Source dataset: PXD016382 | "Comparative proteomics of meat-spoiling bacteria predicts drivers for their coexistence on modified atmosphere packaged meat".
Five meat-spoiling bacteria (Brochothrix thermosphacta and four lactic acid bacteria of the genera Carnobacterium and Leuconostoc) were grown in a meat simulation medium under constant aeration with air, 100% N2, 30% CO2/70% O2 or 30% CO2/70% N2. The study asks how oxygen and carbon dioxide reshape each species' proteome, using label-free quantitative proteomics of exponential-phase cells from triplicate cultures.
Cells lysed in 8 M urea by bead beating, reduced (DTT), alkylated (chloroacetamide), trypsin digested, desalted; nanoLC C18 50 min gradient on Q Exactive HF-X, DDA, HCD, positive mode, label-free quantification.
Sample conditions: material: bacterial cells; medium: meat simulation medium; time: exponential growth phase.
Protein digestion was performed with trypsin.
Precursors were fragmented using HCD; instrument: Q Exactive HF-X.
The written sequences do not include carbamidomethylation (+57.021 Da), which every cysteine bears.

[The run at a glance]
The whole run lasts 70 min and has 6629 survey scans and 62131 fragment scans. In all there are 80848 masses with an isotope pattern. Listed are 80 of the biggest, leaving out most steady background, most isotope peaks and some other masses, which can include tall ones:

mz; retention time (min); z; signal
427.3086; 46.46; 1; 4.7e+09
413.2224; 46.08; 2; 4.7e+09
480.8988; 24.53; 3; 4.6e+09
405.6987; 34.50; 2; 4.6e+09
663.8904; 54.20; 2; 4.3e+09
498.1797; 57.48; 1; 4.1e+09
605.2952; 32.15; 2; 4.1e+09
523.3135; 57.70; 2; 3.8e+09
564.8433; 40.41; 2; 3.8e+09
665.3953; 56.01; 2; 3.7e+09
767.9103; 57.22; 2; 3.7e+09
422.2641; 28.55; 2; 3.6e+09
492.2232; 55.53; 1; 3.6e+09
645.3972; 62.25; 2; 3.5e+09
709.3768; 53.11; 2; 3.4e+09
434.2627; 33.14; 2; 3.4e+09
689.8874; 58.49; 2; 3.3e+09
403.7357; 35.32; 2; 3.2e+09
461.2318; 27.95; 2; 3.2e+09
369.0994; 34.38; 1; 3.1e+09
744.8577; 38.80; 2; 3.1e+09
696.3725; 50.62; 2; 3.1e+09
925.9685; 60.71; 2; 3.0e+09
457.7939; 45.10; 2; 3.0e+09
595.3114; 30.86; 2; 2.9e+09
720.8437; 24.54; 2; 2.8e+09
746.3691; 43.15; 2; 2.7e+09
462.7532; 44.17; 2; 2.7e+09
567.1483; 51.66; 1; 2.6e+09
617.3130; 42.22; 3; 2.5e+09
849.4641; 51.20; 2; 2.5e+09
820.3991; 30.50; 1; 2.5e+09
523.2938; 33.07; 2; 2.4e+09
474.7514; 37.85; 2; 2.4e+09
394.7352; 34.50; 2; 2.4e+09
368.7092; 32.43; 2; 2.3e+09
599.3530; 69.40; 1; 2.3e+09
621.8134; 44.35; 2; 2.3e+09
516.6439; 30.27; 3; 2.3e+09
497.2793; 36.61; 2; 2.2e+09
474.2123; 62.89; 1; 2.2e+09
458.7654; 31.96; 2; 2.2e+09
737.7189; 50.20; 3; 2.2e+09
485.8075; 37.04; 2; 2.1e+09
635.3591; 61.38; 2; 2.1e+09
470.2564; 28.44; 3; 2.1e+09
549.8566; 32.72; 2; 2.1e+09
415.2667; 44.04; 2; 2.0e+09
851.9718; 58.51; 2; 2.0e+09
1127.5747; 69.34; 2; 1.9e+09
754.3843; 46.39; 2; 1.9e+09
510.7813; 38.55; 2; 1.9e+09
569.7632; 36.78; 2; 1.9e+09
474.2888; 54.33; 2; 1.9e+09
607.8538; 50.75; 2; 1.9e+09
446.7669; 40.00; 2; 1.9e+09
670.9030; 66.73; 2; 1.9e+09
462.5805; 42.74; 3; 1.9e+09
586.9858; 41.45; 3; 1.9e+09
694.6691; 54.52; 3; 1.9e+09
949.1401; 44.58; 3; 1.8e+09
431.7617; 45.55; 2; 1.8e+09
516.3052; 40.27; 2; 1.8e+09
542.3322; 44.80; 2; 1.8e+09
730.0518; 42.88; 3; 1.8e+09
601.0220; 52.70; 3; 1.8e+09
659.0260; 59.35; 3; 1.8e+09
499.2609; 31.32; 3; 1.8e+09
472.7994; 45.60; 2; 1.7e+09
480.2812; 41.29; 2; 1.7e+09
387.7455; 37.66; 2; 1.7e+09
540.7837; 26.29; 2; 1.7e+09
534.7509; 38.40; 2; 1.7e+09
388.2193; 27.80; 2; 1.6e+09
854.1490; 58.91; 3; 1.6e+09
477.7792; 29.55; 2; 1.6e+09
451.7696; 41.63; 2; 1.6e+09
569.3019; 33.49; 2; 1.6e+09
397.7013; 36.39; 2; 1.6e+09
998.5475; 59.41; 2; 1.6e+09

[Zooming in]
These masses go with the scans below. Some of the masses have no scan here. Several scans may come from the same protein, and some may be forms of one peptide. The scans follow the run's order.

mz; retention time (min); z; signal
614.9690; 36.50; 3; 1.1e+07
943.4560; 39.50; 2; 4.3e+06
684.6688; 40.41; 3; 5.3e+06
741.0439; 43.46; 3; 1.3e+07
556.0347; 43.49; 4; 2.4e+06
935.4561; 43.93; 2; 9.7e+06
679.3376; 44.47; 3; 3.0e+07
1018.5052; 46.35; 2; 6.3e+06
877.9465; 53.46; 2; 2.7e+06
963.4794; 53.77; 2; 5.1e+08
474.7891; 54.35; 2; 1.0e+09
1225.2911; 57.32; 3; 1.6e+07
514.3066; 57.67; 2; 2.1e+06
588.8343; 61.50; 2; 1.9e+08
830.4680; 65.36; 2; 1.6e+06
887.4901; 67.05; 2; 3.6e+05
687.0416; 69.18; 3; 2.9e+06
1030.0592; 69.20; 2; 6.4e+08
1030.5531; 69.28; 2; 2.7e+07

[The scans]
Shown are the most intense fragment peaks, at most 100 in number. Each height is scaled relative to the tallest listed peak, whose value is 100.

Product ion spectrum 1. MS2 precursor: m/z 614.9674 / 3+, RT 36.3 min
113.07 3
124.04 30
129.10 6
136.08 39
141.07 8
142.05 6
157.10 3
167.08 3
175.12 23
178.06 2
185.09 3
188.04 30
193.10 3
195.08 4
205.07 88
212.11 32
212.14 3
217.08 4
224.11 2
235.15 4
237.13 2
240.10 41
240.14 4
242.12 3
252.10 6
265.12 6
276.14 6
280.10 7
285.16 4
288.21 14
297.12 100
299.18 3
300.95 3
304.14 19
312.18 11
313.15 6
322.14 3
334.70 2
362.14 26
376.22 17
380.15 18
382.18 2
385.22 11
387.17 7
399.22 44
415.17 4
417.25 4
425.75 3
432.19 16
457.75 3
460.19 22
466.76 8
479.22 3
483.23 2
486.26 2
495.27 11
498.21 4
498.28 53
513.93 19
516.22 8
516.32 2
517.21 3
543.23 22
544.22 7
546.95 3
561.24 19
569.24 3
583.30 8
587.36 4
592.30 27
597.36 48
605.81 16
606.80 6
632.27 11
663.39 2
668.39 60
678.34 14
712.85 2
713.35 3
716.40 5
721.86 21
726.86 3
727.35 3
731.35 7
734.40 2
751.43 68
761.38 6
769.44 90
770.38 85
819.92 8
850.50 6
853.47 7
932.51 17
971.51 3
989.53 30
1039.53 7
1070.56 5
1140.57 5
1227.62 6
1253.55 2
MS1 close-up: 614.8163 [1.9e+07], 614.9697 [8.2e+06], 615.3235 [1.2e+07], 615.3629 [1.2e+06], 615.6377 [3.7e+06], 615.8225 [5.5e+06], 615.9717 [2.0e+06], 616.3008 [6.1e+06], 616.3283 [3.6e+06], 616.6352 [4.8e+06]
Ions assigned: y1 175.12, y2 288.21, y3 417.25, y4 516.32, y5 587.36, y6 716.40, y7 853.47, y9 1039.53, y10 1140.57, y11 1227.62, y13++ 678.34, y14++ 721.86, y15++ 770.38, y15+++ 513.93, y16++ 819.92, y16+++ 546.95, b2 205.07, b3 304.14, y14-H2O++ 712.85, y14-NH3++ 713.35, y15-H2O++ 761.38, b2-CH4SO 141.07, b3-CH4SO 240.14, a3 276.14, int(PSG-H2O) 224.11, int(PSG) 242.12, int(PSGA) 313.15
Leading candidate: GM(ox)VPSGASTGEHEAVELR
Certainty: firm, 99%
Other possibilities: none

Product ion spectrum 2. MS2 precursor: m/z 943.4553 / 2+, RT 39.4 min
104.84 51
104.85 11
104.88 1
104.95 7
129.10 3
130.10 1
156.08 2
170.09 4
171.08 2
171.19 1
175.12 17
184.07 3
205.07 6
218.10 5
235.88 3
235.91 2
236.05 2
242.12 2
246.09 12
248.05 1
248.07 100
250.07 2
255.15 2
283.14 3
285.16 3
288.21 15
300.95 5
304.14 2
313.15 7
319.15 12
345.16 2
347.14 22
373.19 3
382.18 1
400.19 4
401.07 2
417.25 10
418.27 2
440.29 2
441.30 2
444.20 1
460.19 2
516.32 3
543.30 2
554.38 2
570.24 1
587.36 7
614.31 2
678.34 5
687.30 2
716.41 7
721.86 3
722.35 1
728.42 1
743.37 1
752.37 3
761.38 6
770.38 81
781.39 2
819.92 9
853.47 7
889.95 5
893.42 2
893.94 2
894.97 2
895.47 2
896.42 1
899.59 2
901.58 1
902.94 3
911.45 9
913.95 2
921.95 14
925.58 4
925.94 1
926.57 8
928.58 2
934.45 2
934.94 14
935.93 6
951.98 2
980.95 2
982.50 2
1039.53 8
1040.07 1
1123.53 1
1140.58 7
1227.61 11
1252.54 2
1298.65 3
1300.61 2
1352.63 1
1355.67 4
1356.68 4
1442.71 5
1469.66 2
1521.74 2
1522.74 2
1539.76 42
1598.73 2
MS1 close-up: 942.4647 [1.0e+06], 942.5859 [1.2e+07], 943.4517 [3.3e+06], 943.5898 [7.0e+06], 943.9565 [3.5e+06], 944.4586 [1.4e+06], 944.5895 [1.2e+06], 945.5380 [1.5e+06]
Compared with scan 1, the neutral mass is about 43.02 Da heavier. Recurring here: that scan's y7, y9, y10, y11, y13++, y14++, y15++ and y16++. Moved by the same mass: scan 1's b3 to 347.14.
Ions assigned: y1 175.12, y2 288.21, y3 417.25, y4 516.32, y5 587.36, y6 716.41, y7 853.47, y8 982.50, y9 1039.53, y10 1140.58, y11 1227.61, y11++ 614.31, y12 1298.65, y13 1355.67, y13++ 678.34, y14 1442.71, y14++ 721.86, y15 1539.76, y15++ 770.38, y16++ 819.92, y17++ 893.42, b2 248.07, b3 347.14, b4 444.20, b15 1469.66, y15-H2O 1521.74, y15-NH3 1522.74, y15-H2O++ 761.38, b2-CH4SO 184.07, b3-CH4SO 283.14, b6-H2O 570.24, a3 319.15, precursor-CH4SO++ 911.45, precursor-H2O++ 934.45, precursor-NH3++ 934.94, int(PSG) 242.12, int(PSGA) 313.15, int(PSGAS) 400.19, y13 isotope 1356.68
Leading candidate: (carb)-GM(ox)VPSGASTGEHEAVELR
Certainty: good, 90%
Other possibilities: none

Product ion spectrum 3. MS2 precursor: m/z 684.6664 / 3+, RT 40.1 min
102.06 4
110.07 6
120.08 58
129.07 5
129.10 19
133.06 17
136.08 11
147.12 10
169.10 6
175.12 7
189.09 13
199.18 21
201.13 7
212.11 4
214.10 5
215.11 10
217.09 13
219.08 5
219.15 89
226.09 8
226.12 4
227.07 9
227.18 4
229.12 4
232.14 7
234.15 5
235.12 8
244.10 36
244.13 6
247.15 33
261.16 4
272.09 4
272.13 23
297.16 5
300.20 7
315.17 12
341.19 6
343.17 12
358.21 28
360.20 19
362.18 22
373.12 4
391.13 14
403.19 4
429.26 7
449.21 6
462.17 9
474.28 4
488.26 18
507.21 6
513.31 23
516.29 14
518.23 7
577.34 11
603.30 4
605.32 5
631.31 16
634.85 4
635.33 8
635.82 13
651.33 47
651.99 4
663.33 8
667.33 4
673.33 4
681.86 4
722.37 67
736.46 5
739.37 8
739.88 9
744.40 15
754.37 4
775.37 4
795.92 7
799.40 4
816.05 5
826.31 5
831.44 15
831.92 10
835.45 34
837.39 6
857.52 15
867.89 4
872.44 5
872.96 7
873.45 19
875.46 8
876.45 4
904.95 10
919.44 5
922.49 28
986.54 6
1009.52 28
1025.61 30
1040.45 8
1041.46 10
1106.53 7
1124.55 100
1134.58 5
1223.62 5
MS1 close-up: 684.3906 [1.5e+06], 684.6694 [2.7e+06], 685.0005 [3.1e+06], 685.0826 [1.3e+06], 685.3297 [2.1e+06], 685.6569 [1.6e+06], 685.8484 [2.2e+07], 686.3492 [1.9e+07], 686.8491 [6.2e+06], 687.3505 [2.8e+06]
Ions assigned: y1 147.12, y2 261.16, y3 358.21, y5 516.29, y6 631.31, y7 744.40, y8 873.45, y9 986.54, y12++ 681.86, y13++ 739.37, y14++ 795.92, y15++ 831.44, y16++ 904.95, b2 244.10, b3 391.13, b4 462.17, y1-H2O 129.10, y2-NH3 244.13, y3-NH3 341.19, y16-CH4SO++ 872.96, b2-H2O 226.09, b2-NH3 227.07, b3-H2O 373.12, precursor-CH4SO+++ 663.33, Imm-E 102.06, y13++ isotope 739.88
Leading candidate: DQM(ox)AIDKTM(ox)IELDGTPNK
Certainty: firm, 99%
Other possibilities: none

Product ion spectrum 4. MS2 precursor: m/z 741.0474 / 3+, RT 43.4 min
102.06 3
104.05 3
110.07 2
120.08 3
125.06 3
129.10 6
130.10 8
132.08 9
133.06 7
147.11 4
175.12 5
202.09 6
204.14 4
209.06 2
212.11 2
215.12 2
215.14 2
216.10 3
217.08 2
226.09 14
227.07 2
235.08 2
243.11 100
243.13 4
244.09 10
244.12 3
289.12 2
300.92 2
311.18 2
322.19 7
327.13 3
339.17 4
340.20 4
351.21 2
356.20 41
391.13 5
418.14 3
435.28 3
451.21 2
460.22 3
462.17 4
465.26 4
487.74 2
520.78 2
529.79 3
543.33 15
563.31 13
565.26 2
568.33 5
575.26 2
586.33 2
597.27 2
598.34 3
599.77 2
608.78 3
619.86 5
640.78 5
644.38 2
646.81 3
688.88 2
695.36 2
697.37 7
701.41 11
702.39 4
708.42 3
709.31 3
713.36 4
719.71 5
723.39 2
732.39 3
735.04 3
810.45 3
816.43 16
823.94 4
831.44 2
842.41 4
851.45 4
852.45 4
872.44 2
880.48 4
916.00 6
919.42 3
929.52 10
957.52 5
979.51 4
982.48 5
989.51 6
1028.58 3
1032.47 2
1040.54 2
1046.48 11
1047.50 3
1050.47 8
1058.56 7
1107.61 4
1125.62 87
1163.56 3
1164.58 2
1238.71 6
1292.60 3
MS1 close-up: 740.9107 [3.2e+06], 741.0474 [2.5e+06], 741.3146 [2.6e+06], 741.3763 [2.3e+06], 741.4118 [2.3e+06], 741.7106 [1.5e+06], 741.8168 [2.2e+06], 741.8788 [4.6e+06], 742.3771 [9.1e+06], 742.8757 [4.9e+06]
Against scan 3, the neutral mass is about 169.14 Da heavier. Shared peaks include scan 3's b3, b4 and y1. Shifted by that mass, divided by the ion's charge: scan 3's y13++ to 823.94 (y15++ here), y14++ to 880.48 (y16++ here), y15++ to 916.00 (y17++ here), y16++ to 989.51 (y18++ here).
Ions assigned: y1 147.11, y2 204.14, y5 543.33, y6 644.38, y7 701.41, y7++ 351.21, y8 816.43, y9 929.52, y9++ 465.26, y10 1058.56, y10++ 529.79, y11++ 586.33, y15++ 823.94, y16++ 880.48, y17++ 916.00, y18++ 989.51, b3 391.13, b4 462.17, b5 575.26, b8++ 460.22, b9 1050.47, b10 1163.56, b11 1292.60, b11++ 646.81, y1-H2O 129.10, y10-H2O 1040.54, y10-H2O++ 520.78, y18-CH4SO++ 957.52, b2-H2O 226.09, b2-NH3 227.07, b3-CH4SO 327.13, b8-H2O++ 451.21, b9-H2O 1032.47, a2 216.10, precursor-CH4SO+++ 719.71, precursor-H2O+++ 735.04, int(PNK) 340.20, Imm-E 102.06, Imm-M 104.05
Leading candidate: DQM(ox)AIDKTMIELDGTPNKGK
Certainty: good, 90%
Other possibilities: none
Likely interfering peptide: SNSM(ox)GM(ox)EDYIFR (2+, m/z 741.32): y1 175.12, b2 202.09, b3 289.12, y2 322.19, y3 435.28, y4 598.34, y6 842.41, y8 1046.48

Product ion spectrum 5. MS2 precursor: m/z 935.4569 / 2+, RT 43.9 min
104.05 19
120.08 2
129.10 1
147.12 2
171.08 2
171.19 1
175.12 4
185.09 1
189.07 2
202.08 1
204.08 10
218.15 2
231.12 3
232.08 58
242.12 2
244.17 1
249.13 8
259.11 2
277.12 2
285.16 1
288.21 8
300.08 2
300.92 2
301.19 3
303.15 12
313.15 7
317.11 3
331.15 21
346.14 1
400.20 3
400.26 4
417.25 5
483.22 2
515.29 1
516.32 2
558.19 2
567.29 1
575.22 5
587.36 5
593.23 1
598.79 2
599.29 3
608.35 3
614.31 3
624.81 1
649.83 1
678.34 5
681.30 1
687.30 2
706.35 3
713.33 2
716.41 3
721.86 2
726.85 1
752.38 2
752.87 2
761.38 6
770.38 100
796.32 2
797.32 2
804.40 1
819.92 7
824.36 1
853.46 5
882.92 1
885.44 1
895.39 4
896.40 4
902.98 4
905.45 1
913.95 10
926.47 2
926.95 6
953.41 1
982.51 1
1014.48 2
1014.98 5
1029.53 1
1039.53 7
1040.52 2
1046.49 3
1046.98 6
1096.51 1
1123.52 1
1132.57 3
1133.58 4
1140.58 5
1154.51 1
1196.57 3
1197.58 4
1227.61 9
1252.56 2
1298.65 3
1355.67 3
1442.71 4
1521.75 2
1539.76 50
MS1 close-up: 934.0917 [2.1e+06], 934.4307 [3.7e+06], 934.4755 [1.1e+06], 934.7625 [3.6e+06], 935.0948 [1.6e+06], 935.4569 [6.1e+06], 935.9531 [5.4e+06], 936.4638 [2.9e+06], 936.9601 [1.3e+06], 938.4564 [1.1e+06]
Against scan 2, this peptide measures about 16.00 Da lighter. Recurring here: that scan's y12, y13, y13++, y14, y14++, y15, y15++ and y16++. Moved by the same mass, divided by the ion's charge: that scan's b2 to 232.08, b3 to 331.15, y17++ to 885.44.
Ions assigned: y1 175.12, y2 288.21, y3 417.25, y4 516.32, y5 587.36, y6 716.41, y7 853.46, y8 982.51, y9 1039.53, y10 1140.58, y11 1227.61, y11++ 614.31, y12 1298.65, y12++ 649.83, y13 1355.67, y13++ 678.34, y14 1442.71, y14++ 721.86, y15 1539.76, y15++ 770.38, y16++ 819.92, y17++ 885.44, b2 232.08, b3 331.15, b12 1154.51, y15-H2O 1521.75, y15-H2O++ 761.38, a2 204.08, a3 303.15, precursor-NH3++ 926.95, int(PS) 185.09, int(PSG) 242.12, int(PSGA) 313.15, Imm-M 104.05
Leading candidate: (carb)-GMVPSGASTGEHEAVELR
Certainty: good, 85%
Other possibilities: something else, speculative, 15%

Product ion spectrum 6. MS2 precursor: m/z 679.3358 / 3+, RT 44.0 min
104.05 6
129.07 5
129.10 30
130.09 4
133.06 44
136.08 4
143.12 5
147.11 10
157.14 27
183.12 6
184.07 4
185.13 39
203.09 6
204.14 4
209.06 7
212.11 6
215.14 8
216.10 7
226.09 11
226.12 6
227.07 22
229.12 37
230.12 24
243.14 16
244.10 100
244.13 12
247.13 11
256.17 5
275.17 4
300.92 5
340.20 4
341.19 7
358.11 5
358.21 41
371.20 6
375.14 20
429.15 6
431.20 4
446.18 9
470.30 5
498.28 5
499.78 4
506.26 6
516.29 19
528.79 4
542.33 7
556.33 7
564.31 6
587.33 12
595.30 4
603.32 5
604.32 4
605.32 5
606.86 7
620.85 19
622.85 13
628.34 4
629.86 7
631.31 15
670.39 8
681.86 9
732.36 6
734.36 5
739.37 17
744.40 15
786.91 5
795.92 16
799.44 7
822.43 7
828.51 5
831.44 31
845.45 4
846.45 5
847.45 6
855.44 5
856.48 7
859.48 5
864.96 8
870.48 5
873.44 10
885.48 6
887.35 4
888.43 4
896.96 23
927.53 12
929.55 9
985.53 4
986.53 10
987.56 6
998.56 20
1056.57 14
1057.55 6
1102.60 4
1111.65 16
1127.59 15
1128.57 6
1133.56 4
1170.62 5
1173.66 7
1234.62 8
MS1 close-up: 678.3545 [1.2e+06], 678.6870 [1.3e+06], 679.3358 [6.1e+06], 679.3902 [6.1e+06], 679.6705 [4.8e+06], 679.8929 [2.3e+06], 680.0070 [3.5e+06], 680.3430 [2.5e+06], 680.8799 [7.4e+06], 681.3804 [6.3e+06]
Against scan 3, the neutral mass is about 15.99 Da lighter. The peaks in common include that scan's y6, y7, y8, y9, y12++, y13++, y14++ and y15++. Shifted by that mass, divided by the ion's charge: that scan's b3 to 375.14, b4 to 446.18, y16++ to 896.96.
Ions assigned: y1 147.11, y3 358.21, y5 516.29, y6 631.31, y7 744.40, y8 873.44, y9 986.53, y10 1133.56, y11 1234.62, y12++ 681.86, y13++ 739.37, y14++ 795.92, y15++ 831.44, y16++ 896.96, b2 244.10, b3 375.14, b4 446.18, y1-H2O 129.10, y1-NH3 130.09, y2-NH3 244.13, y3-H2O 340.20, y3-NH3 341.19, y5-H2O 498.28, y8-H2O 855.44, y11-CH4SO 1170.62, y14-H2O++ 786.91, y15-CH4SO++ 799.44, y15-H2O++ 822.43, y16-CH4SO++ 864.96, b2-H2O 226.09, b2-NH3 227.07, b3-NH3 358.11, b4-NH3 429.15, a2 216.10, int(MA) 203.09, int(PN) 212.11, int(IE-CO) 215.14, int(ID) 229.12, int(IE) 243.14, int(MAID) 431.20, Imm-M 104.05
Leading candidate: DQMAIDKTM(ox)IELDGTPNK
Certainty: firm, 99%
Other possibilities: none
Likely interfering peptide: IAADKEKELLEV (2+, m/z 679.39): b2 185.13, y2 247.13, b3 256.17, b4 371.20, b6 628.34, y7 859.48, b8 885.48, b9 998.56, b10 1111.65, y10 1173.66

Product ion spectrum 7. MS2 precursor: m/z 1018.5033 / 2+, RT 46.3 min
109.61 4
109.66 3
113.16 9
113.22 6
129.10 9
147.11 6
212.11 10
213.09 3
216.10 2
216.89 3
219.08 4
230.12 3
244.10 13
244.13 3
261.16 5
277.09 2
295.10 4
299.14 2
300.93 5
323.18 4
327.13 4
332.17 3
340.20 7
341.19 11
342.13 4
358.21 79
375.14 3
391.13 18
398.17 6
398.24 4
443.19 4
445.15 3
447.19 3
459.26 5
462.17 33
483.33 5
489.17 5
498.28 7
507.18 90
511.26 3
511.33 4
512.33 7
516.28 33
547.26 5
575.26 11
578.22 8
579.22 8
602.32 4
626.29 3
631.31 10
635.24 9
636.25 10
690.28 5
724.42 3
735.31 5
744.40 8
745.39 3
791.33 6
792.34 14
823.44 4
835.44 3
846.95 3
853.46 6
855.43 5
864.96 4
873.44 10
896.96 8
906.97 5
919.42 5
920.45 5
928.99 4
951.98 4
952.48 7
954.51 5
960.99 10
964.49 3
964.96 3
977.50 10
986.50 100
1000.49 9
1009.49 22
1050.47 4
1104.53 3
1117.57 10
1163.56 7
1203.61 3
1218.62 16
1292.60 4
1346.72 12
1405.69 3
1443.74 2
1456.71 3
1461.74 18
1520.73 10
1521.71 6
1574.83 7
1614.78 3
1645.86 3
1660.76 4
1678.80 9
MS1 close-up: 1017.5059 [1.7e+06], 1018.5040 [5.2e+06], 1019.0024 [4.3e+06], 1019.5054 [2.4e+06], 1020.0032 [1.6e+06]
Same neutral mass as scan 6, in a different charge state, but 2 min later. A modification may sit on another residue here, which would move the fragments between the two sites. Shared peaks include that scan's b2, y1, y3, y5, y6, y7, y8 and y16++.
Ions assigned: y1 147.11, y2 261.16, y3 358.21, y4 459.26, y5 516.28, y6 631.31, y7 744.40, y8 873.44, y10 1117.57, y11 1218.62, y12 1346.72, y13 1461.74, y14 1574.83, y15 1645.86, y15++ 823.44, y16++ 896.96, y17++ 960.99, b2 244.10, b3 391.13, b4 462.17, b5 575.26, b6 690.28, b8 919.42, b9 1050.47, b10 1163.56, b11 1292.60, b12 1405.69, b13 1520.73, b15 1678.80, y1-H2O 129.10, y2-NH3 244.13, y3-H2O 340.20, y3-NH3 341.19, y5-H2O 498.28, y8-H2O 855.43, y13-H2O 1443.74, y16-CH4SO++ 864.96, y17-CH4SO++ 928.99, y17-H2O++ 951.98, y17-NH3++ 952.48, b3-CH4SO 327.13, b4-CH4SO 398.17, b4-NH3 445.15, b5-CH4SO 511.26, b6-CH4SO 626.29, b13-CH4SO 1456.71, b15-H2O 1660.76, a2 216.10, a5 547.26, precursor-CH4SO++ 986.50, precursor-H2O++ 1009.49, int(PN) 212.11, int(M(ox)A) 219.08, int(M(ox)AI) 332.17, int(M(ox)AID) 447.19
Leading candidate: DQM(ox)AIDKTMIELDGTPNK
Certainty: firm, 99%
Other possibilities: none

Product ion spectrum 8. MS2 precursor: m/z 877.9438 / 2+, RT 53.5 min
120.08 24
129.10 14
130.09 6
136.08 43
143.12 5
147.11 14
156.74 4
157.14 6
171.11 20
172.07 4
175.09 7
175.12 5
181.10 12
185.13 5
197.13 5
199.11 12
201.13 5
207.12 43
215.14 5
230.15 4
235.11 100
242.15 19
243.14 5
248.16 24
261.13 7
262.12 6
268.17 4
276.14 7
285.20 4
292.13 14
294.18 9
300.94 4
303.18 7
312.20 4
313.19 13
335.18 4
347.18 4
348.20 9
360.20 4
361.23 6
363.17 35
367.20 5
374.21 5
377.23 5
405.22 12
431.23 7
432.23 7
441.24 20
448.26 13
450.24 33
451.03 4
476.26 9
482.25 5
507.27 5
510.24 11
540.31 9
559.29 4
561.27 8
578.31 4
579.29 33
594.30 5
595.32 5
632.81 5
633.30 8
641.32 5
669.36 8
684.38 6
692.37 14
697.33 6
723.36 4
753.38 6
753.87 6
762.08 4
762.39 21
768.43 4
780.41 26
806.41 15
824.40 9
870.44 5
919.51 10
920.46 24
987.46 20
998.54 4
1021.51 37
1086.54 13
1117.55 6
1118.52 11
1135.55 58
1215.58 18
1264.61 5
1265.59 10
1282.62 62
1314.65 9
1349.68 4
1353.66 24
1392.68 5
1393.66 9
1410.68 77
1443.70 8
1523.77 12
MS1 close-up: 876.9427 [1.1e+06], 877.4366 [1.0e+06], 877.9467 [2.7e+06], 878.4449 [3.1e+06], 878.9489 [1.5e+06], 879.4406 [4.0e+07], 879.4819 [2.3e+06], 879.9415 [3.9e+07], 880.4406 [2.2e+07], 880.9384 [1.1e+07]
Ions assigned: y1 175.12, y5 507.27, y6 594.30, y7 723.36, y8 824.40, y9 987.46, y10 1086.54, y11 1215.58, y12 1314.65, y13 1443.70, b2 199.11, b3 312.20, b4 441.24, b5 540.31, b6 669.36, b7 768.43, b14 1523.77, b2-H2O 181.10, b3-H2O 294.18, a2 171.11, int(GAF) 276.14, int(SGAF) 363.17, Imm-F 120.08, Imm-Y 136.08
Leading candidate: PTIEVEVYTESGAFGR
Certainty: firm, 99%
Other possibilities: none

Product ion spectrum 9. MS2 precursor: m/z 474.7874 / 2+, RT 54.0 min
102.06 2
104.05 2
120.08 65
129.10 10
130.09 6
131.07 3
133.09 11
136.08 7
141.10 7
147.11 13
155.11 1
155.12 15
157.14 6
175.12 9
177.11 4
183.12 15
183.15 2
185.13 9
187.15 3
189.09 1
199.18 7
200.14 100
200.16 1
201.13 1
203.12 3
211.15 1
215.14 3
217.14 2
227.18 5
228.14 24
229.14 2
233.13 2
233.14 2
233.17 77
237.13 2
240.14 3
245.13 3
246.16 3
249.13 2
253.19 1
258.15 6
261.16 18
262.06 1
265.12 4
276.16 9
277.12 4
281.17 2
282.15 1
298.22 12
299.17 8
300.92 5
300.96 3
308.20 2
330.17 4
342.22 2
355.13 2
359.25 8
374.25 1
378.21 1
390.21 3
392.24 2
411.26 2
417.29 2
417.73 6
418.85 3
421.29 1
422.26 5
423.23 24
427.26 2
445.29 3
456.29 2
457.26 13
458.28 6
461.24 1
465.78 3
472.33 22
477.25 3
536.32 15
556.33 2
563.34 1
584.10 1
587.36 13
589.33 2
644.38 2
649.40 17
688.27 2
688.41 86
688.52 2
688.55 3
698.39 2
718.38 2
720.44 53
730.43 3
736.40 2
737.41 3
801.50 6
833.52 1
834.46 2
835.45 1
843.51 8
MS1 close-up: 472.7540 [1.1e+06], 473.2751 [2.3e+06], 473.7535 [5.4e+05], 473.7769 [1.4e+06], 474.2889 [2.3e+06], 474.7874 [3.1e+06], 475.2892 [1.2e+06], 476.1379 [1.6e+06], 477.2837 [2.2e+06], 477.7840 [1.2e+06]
Ions assigned: y1 175.12, y2 246.16, y3 359.25, y4 472.33, y5 587.36, y6 688.41, y7 801.50, b2 261.16, b4 477.25, y3-NH3 342.22, y7-H2O++ 392.24, a2 233.17, precursor-H2O++ 465.78, int(ILA) 298.22, int(ITD) 330.17, Imm-F 120.08
Leading candidate: FITDILAR
Certainty: firm, 99%
Other possibilities: none
Likely interfering peptide: NIALLFEK (2+, m/z 474.28): y1 147.11, b2 228.14, y2 276.16, b3 299.17, y3 423.23, y4 536.32, y5 649.40, y6 720.44

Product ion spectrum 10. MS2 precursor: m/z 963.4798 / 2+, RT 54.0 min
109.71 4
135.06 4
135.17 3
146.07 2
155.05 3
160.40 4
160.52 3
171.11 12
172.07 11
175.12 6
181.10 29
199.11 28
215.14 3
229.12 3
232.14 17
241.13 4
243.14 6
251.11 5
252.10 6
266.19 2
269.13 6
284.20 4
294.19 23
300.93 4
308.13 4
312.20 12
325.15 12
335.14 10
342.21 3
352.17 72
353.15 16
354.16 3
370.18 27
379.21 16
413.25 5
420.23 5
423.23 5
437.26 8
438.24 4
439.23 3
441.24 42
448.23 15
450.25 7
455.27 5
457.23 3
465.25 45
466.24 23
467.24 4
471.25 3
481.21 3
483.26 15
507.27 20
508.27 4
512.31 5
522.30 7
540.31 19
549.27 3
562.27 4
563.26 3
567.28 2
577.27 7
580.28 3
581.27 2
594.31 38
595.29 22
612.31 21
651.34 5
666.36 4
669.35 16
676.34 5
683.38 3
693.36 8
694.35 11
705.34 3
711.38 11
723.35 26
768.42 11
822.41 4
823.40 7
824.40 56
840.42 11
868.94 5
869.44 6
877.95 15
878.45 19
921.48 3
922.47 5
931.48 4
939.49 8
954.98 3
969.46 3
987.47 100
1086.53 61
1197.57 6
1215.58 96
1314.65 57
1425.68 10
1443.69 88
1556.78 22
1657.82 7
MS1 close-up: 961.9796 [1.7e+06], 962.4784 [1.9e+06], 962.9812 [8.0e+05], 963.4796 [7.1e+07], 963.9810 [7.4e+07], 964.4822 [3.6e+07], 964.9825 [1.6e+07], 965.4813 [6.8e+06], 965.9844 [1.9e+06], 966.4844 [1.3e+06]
Relative to scan 8, the neutral mass is about 171.07 Da heavier. The peaks in common include that scan's y6, y7, y8, y9, y10, y11, y12 and y13. Shifted by that mass: that scan's b2 to 370.18 (b4 here), b3 to 483.26 (b5 here), b4 to 612.31 (b6 here), b5 to 711.38 (b7 here), b6 to 840.42 (b8 here).
Ions assigned: y1 175.12, y2 232.14, y3 379.21, y4 450.25, y5 507.27, y6 594.31, y7 723.35, y8 824.40, y9 987.47, y10 1086.53, y11 1215.58, y12 1314.65, y13 1443.69, y14 1556.78, y15 1657.82, y16++ 877.95, b2 172.07, b3 269.13, b4 370.18, b5 483.26, b6 612.31, b7 711.38, b8 840.42, b9 939.49, y7-H2O 705.34, y9-H2O 969.46, y11-H2O 1197.57, y13-H2O 1425.68, y16-H2O++ 868.94, b2-NH3 155.05, b3-NH3 252.10, b4-H2O 352.17, b4-NH3 353.15, b5-H2O 465.25, b7-H2O 693.36, b7-NH3 694.35, b8-H2O 822.41, b8-NH3 823.40, b9-H2O 921.48, b9-NH3 922.47, a3 241.13, a5 455.27, a7 683.38, int(PT-CO) 171.11, int(PT-H2O) 181.10, int(PT) 199.11, int(TI) 215.14, int(EV) 229.12, int(IE) 243.14, int(PTI-H2O) 294.19, int(PTI) 312.20, int(IEV) 342.21, int(PTIE) 441.24, int(EVEV) 457.23, int(IEVE) 471.25, int(PTIEV) 540.31, int(PTIEVE) 669.35, y16-H2O++ isotope 869.44, y16++ isotope 878.45
Leading candidate: GNPTIEVEVYTESGAFGR
Certainty: firm, 99%
Other possibilities: none

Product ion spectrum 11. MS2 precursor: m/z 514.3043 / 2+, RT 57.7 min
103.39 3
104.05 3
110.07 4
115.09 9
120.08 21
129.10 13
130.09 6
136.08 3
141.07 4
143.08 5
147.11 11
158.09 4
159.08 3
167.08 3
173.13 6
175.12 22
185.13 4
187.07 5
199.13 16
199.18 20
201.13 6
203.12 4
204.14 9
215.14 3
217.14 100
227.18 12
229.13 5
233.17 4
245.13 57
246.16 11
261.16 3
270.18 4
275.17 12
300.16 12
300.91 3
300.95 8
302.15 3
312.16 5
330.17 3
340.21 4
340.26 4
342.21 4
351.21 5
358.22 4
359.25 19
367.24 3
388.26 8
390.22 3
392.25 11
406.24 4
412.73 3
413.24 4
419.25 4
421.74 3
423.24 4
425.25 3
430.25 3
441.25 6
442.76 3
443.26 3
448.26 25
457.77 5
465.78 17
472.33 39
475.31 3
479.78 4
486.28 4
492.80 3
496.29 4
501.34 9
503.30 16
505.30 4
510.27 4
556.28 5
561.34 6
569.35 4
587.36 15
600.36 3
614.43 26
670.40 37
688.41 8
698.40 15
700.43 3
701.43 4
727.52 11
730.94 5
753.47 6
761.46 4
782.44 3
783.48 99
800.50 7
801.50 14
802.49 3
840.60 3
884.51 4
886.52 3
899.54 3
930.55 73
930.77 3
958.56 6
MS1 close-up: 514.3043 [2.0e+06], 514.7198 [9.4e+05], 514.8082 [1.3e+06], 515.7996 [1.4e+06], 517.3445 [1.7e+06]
Compared with scan 9, this peptide measures about 79.03 Da heavier. Recurring here: scan 9's y1, y2, y3, y4 and y5. Moved by the same mass: that scan's b4 to 556.28 (b5 here).
Ions assigned: y1 175.12, y2 246.16, y3 359.25, y4 472.33, y5 587.36, y6 670.40, y7 783.48, y7++ 392.25, y8 930.55, y8++ 465.78, b2 245.13, b3 358.22, b4 441.25, b5 556.28, y1-NH3 158.09, y2-NH3 229.13, y3-NH3 342.21, y5-H2O 569.35, b3-H2O 340.21, a2 217.14, precursor-H2O++ 505.30, int(LA) 185.13, int(IL-CO) 199.18, int(IL) 227.18, int(FI-CO) 233.17, int(FI) 261.16, int(IT(-h2o)D) 312.16, int(IT(-h2o)DI) 425.25, Imm-F 120.08
Leading candidate: PFIT(-h2o)DILAR
Certainty: good, 85%
Other possibilities: PFITD(-h2o)ILAR, speculative, 5%

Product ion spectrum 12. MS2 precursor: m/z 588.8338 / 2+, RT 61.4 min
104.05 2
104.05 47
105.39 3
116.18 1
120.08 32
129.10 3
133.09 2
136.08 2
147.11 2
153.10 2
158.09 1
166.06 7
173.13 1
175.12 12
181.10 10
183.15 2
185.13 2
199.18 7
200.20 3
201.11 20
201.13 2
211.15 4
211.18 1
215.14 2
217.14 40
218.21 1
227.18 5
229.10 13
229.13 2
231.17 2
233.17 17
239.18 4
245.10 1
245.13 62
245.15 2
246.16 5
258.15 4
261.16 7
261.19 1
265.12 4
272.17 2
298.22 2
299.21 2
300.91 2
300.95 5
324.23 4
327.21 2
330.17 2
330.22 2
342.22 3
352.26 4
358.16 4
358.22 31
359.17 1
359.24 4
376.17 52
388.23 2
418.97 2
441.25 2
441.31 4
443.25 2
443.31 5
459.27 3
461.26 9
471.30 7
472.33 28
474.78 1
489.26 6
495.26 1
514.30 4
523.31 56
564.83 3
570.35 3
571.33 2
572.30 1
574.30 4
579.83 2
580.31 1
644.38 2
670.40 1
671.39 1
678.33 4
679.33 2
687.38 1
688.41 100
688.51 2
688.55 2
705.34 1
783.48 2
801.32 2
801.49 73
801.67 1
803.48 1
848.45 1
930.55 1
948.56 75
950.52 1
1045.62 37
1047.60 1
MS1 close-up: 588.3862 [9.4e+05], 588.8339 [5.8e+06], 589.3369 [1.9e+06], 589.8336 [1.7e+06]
Compared with scan 9, this peptide measures about 228.09 Da heavier. Recurring here: scan 9's y1, y2, y3, y4, y6 and y7. Shifted by that mass: that scan's b2 to 489.26 (b4 here), b4 to 705.34 (b6 here).
Ions assigned: y1 175.12, y2 246.16, y3 359.24, y4 472.33, y6 688.41, y7 801.49, y8 948.56, y9 1045.62, y9++ 523.31, b2 229.10, b3 376.17, b4 489.26, b6 705.34, y1-NH3 158.09, y2-NH3 229.13, y3-NH3 342.22, y6-H2O 670.40, y6-NH3 671.39, y7-H2O 783.48, y8-H2O 930.55, y9-H2O++ 514.30, b3-H2O 358.16, b5-H2O 572.30, a2 201.11, a4 461.26, precursor-H2O++ 579.83, int(LA) 185.13, int(IL-CO) 199.18, int(IT) 215.14, int(PF-CO) 217.14, int(IL) 227.18, int(FI-CO) 233.17, int(PF) 245.13, int(FI) 261.16, int(ILA) 298.22, int(ITD) 330.17, int(PFI) 358.22, int(PFIT) 459.27, int(PFITD) 574.30, int(PFITDI) 687.38, Imm-M 104.05, Imm-F 120.08
Leading candidate: MPFITDILAR
Certainty: firm, 99%
Other possibilities: none

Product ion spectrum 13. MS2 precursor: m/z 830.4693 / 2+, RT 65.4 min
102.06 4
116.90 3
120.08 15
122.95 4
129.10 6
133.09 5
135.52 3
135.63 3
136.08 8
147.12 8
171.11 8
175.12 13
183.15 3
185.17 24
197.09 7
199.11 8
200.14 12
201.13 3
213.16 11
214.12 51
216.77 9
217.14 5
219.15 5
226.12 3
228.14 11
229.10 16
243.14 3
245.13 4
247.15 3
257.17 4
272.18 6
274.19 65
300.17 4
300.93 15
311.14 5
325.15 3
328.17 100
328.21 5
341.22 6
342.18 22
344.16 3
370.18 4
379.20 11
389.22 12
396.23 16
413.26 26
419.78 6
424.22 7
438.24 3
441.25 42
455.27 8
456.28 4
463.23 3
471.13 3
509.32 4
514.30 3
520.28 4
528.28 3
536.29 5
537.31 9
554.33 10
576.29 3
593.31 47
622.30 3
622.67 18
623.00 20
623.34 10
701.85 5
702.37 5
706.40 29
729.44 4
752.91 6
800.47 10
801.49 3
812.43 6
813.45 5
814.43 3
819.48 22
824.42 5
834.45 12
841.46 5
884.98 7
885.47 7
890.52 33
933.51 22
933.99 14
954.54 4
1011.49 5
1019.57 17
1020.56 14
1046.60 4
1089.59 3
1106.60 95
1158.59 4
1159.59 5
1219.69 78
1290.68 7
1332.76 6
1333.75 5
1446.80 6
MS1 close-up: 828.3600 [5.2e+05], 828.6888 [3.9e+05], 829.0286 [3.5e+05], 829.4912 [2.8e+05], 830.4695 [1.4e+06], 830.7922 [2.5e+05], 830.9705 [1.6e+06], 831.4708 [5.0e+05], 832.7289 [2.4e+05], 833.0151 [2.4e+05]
Ions assigned: y1 175.12, y2 274.19, y3 389.22, y4 536.29, y5 593.31, y6 706.40, y7 819.48, y8 890.52, y9 1019.57, y10 1106.60, y11 1219.69, y12 1332.76, y13 1446.80, b2 214.12, b3 328.17, b4 441.25, b5 554.33, b8 841.46, b9 954.54, y2-NH3 257.17, b2-NH3 197.09, b3-NH3 311.14, b4-NH3 424.22, b5-NH3 537.31, b8-NH3 824.42, a3 300.17, a4 413.26, int(LG) 171.11, int(NI-CO) 200.14, int(IS) 201.13, int(NI) 228.14, int(NN) 229.10, int(NII) 341.22, int(NNI) 342.18, int(NNII) 455.27, Imm-E 102.06, Imm-F 120.08
Leading candidate: VNNIISEAILGFDVR
Certainty: firm, 99%
Other possibilities: none

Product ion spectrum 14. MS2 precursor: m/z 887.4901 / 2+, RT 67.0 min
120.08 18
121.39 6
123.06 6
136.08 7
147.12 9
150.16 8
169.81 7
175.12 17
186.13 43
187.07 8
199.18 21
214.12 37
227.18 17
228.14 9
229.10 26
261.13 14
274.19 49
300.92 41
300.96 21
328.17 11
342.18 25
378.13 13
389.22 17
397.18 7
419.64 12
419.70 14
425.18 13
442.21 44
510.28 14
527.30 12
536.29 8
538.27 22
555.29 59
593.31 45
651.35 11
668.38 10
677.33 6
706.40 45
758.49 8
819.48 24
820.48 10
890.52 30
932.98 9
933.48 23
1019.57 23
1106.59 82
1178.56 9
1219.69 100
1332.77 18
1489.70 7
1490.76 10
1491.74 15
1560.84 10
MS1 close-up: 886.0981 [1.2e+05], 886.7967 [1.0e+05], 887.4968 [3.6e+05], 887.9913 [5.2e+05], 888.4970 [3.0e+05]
Compared with scan 13, this peptide measures about 114.04 Da heavier. Shared peaks include scan 13's y5, y6, y7, y8, y9, y10, y11 and y12. Moved by the same mass: that scan's b2 to 328.17 (b3 here), b3 to 442.21 (b4 here), b4 to 555.29 (b5 here), b5 to 668.38 (b6 here).
Ions assigned: y1 175.12, y2 274.19, y3 389.22, y4 536.29, y5 593.31, y6 706.40, y7 819.48, y8 890.52, y9 1019.57, y10 1106.59, y11 1219.69, y12 1332.77, b2 214.12, b3 328.17, b4 442.21, b5 555.29, b6 668.38, b4-NH3 425.18, b5-NH3 538.27, b6-NH3 651.35, a2 186.13, a5 527.30, int(II-CO) 199.18, int(II) 227.18, int(NI) 228.14, int(NN) 229.10, int(NNI) 342.18, Imm-F 120.08
Leading candidate: NVNNIISEAILGFDVR
Certainty: firm, 99%
Other possibilities: none

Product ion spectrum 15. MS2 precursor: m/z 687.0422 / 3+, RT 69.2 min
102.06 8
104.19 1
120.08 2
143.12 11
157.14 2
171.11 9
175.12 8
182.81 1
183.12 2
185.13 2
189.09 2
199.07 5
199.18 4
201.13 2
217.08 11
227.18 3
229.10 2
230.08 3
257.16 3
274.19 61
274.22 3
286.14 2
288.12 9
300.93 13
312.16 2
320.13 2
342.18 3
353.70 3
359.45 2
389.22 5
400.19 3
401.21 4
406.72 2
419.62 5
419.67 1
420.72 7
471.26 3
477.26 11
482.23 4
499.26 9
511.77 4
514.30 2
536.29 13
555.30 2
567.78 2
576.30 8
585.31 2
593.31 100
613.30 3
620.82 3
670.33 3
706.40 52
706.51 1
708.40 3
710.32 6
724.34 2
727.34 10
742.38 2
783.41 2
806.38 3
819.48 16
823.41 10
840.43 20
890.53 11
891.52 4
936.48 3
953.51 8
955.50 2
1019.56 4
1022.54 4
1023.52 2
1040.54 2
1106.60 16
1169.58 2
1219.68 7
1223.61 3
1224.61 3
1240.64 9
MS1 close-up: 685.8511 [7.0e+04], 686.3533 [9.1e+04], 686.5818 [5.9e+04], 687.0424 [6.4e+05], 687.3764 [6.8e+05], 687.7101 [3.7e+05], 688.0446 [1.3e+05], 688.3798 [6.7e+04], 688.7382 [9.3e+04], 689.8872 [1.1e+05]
Relative to scan 14, this peptide measures about 285.14 Da heavier. The peaks in common include that scan's y4, y5, y6, y7, y8, y9, y10 and y11. Shifted by that mass: scan 14's b2 to 499.26 (b5 here), b3 to 613.30 (b6 here), b4 to 727.34 (b7 here), b5 to 840.43 (b8 here), b6 to 953.51 (b9 here).
Ions assigned: y1 175.12, y2 274.19, y3 389.22, y4 536.29, y5 593.31, y6 706.40, y6++ 353.70, y7 819.48, y8 890.53, y9 1019.56, y10 1106.60, y11 1219.68, b2 171.11, b3 286.14, b4 400.19, b5 499.26, b6 613.30, b7 727.34, b8 840.43, b9 953.51, b12 1240.64, y2-NH3 257.16, b5-NH3 482.23, b7-NH3 710.32, b8-NH3 823.41, b10-H2O 1022.54, b10-NH3 1023.52, b12-NH3 1223.61, a2 143.12, a5 471.26, a6 585.31, int(AI-CO) 157.14, int(IS-H2O) 183.12, int(AI) 185.13, int(SE-CO) 189.09, int(SE-H2O) 199.07, int(II-CO) 199.18, int(IS) 201.13, int(SE) 217.08, int(II) 227.18, int(NN) 229.10, int(DN) 230.08, int(SEA) 288.12, int(GFD) 320.13, int(NNI) 342.18, int(ISEA) 401.21, Imm-E 102.06, Imm-F 120.08, b12-NH3 isotope 1224.61
Leading candidate: AVDNVNNIISEAILGFDVR
Certainty: firm, 99%
Other possibilities: none

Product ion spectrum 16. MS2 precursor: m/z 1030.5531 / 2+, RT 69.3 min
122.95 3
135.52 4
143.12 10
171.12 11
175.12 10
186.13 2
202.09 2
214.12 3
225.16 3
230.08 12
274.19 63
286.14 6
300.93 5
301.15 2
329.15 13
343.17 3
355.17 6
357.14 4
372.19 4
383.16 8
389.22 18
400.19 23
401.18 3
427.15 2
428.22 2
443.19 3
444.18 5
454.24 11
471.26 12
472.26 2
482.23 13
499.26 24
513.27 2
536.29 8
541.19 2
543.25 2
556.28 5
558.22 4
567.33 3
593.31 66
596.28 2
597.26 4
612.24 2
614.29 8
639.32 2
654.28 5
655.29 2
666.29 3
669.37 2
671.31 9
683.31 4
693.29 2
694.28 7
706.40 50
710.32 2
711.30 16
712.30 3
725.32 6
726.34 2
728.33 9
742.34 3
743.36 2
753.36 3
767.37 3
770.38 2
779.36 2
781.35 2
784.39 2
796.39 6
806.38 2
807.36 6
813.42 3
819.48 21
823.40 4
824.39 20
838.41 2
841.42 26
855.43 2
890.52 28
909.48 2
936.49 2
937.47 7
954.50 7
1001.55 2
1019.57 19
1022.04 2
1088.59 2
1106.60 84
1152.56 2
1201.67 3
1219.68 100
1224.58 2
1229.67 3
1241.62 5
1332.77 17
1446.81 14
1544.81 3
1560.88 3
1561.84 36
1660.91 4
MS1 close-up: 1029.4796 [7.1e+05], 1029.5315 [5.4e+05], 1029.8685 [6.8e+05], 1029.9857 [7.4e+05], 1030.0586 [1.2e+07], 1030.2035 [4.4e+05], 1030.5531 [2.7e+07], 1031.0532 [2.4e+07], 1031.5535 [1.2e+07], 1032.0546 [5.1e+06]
Against scan 15, this peptide measures about 0.99 Da heavier. The peaks in common include that scan's y4, y5, y6, y7, y8, y9, y10 and y11. Shifted by that mass: scan 15's b6 to 614.29, b7 to 728.33, b8 to 841.42, b9 to 954.50, b12 to 1241.62.
Ions assigned: y1 175.12, y2 274.19, y3 389.22, y4 536.29, y5 593.31, y6 706.40, y7 819.48, y8 890.52, y9 1019.57, y10 1106.60, y11 1219.68, y12 1332.77, y13 1446.81, y14 1561.84, y15 1660.91, b2 171.12, b3 286.14, b4 400.19, b5 499.26, b6 614.29, b7 728.33, b8 841.42, b9 954.50, b12 1241.62, y3-NH3 372.19, y9-H2O 1001.55, y10-H2O 1088.59, y11-H2O 1201.67, y14-NH3 1544.81, b4-NH3 383.16, b5-NH3 482.23, b6-H2O 596.28, b6-NH3 597.26, b7-H2O 710.32, b7-NH3 711.30, b8-H2O 823.40, b8-NH3 824.39, b9-H2O 936.49, b9-NH3 937.47, b11-H2O 1152.56, b12-NH3 1224.58, a2 143.12, a5 471.26, a8 813.42, precursor-NH3++ 1022.04, int(NV-CO) 186.13, int(DN-CO) 202.09, int(NV) 214.12, int(DN) 230.08, int(VDN) 329.15, int(N(deam)NI) 343.17, int(VDNV) 428.22, int(NVN(deam)N) 443.19, int(DNVN(deam)) 444.18
Leading candidate: AVDNVN(deam)NIISEAILGFDVR
Certainty: firm, 99%
Other possibilities: none

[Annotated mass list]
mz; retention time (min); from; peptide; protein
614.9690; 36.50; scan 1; GM(ox)VPSGASTGEHEAVELR; eno
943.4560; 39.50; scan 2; (carb)-GM(ox)VPSGASTGEHEAVELR; eno
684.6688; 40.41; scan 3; DQM(ox)AIDKTM(ox)IELDGTPNK; eno
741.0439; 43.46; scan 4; DQM(ox)AIDKTMIELDGTPNKGK; eno
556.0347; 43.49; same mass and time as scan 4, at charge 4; DQM(ox)AIDKTMIELDGTPNKGK; eno
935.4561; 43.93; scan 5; (carb)-GMVPSGASTGEHEAVELR; eno
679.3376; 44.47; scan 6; DQMAIDKTM(ox)IELDGTPNK; eno
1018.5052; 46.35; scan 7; DQM(ox)AIDKTMIELDGTPNK; eno
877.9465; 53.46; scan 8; PTIEVEVYTESGAFGR; eno
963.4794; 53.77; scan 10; GNPTIEVEVYTESGAFGR; eno
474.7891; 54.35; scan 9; FITDILAR; eno
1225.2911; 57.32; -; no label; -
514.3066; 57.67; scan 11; PFIT(-h2o)DILAR (site uncertain); eno
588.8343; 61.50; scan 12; MPFITDILAR; eno
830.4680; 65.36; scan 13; VNNIISEAILGFDVR; eno
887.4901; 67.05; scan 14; NVNNIISEAILGFDVR; eno
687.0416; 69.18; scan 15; AVDNVNNIISEAILGFDVR; eno
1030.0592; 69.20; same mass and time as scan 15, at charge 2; AVDNVNNIISEAILGFDVR; eno
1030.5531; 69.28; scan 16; AVDNVN(deam)NIISEAILGFDVR; eno

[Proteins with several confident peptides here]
- Scans 1, 2, 3, 4, 5, 6, 7, 8, 9, 10, 11, 12, 13, 14, 15 and 16: 11 peptides of Enolase (eno, A0AAW9JYH5). These scans cover residues 1-10, 17-52 and 67-105 of its 434 residues.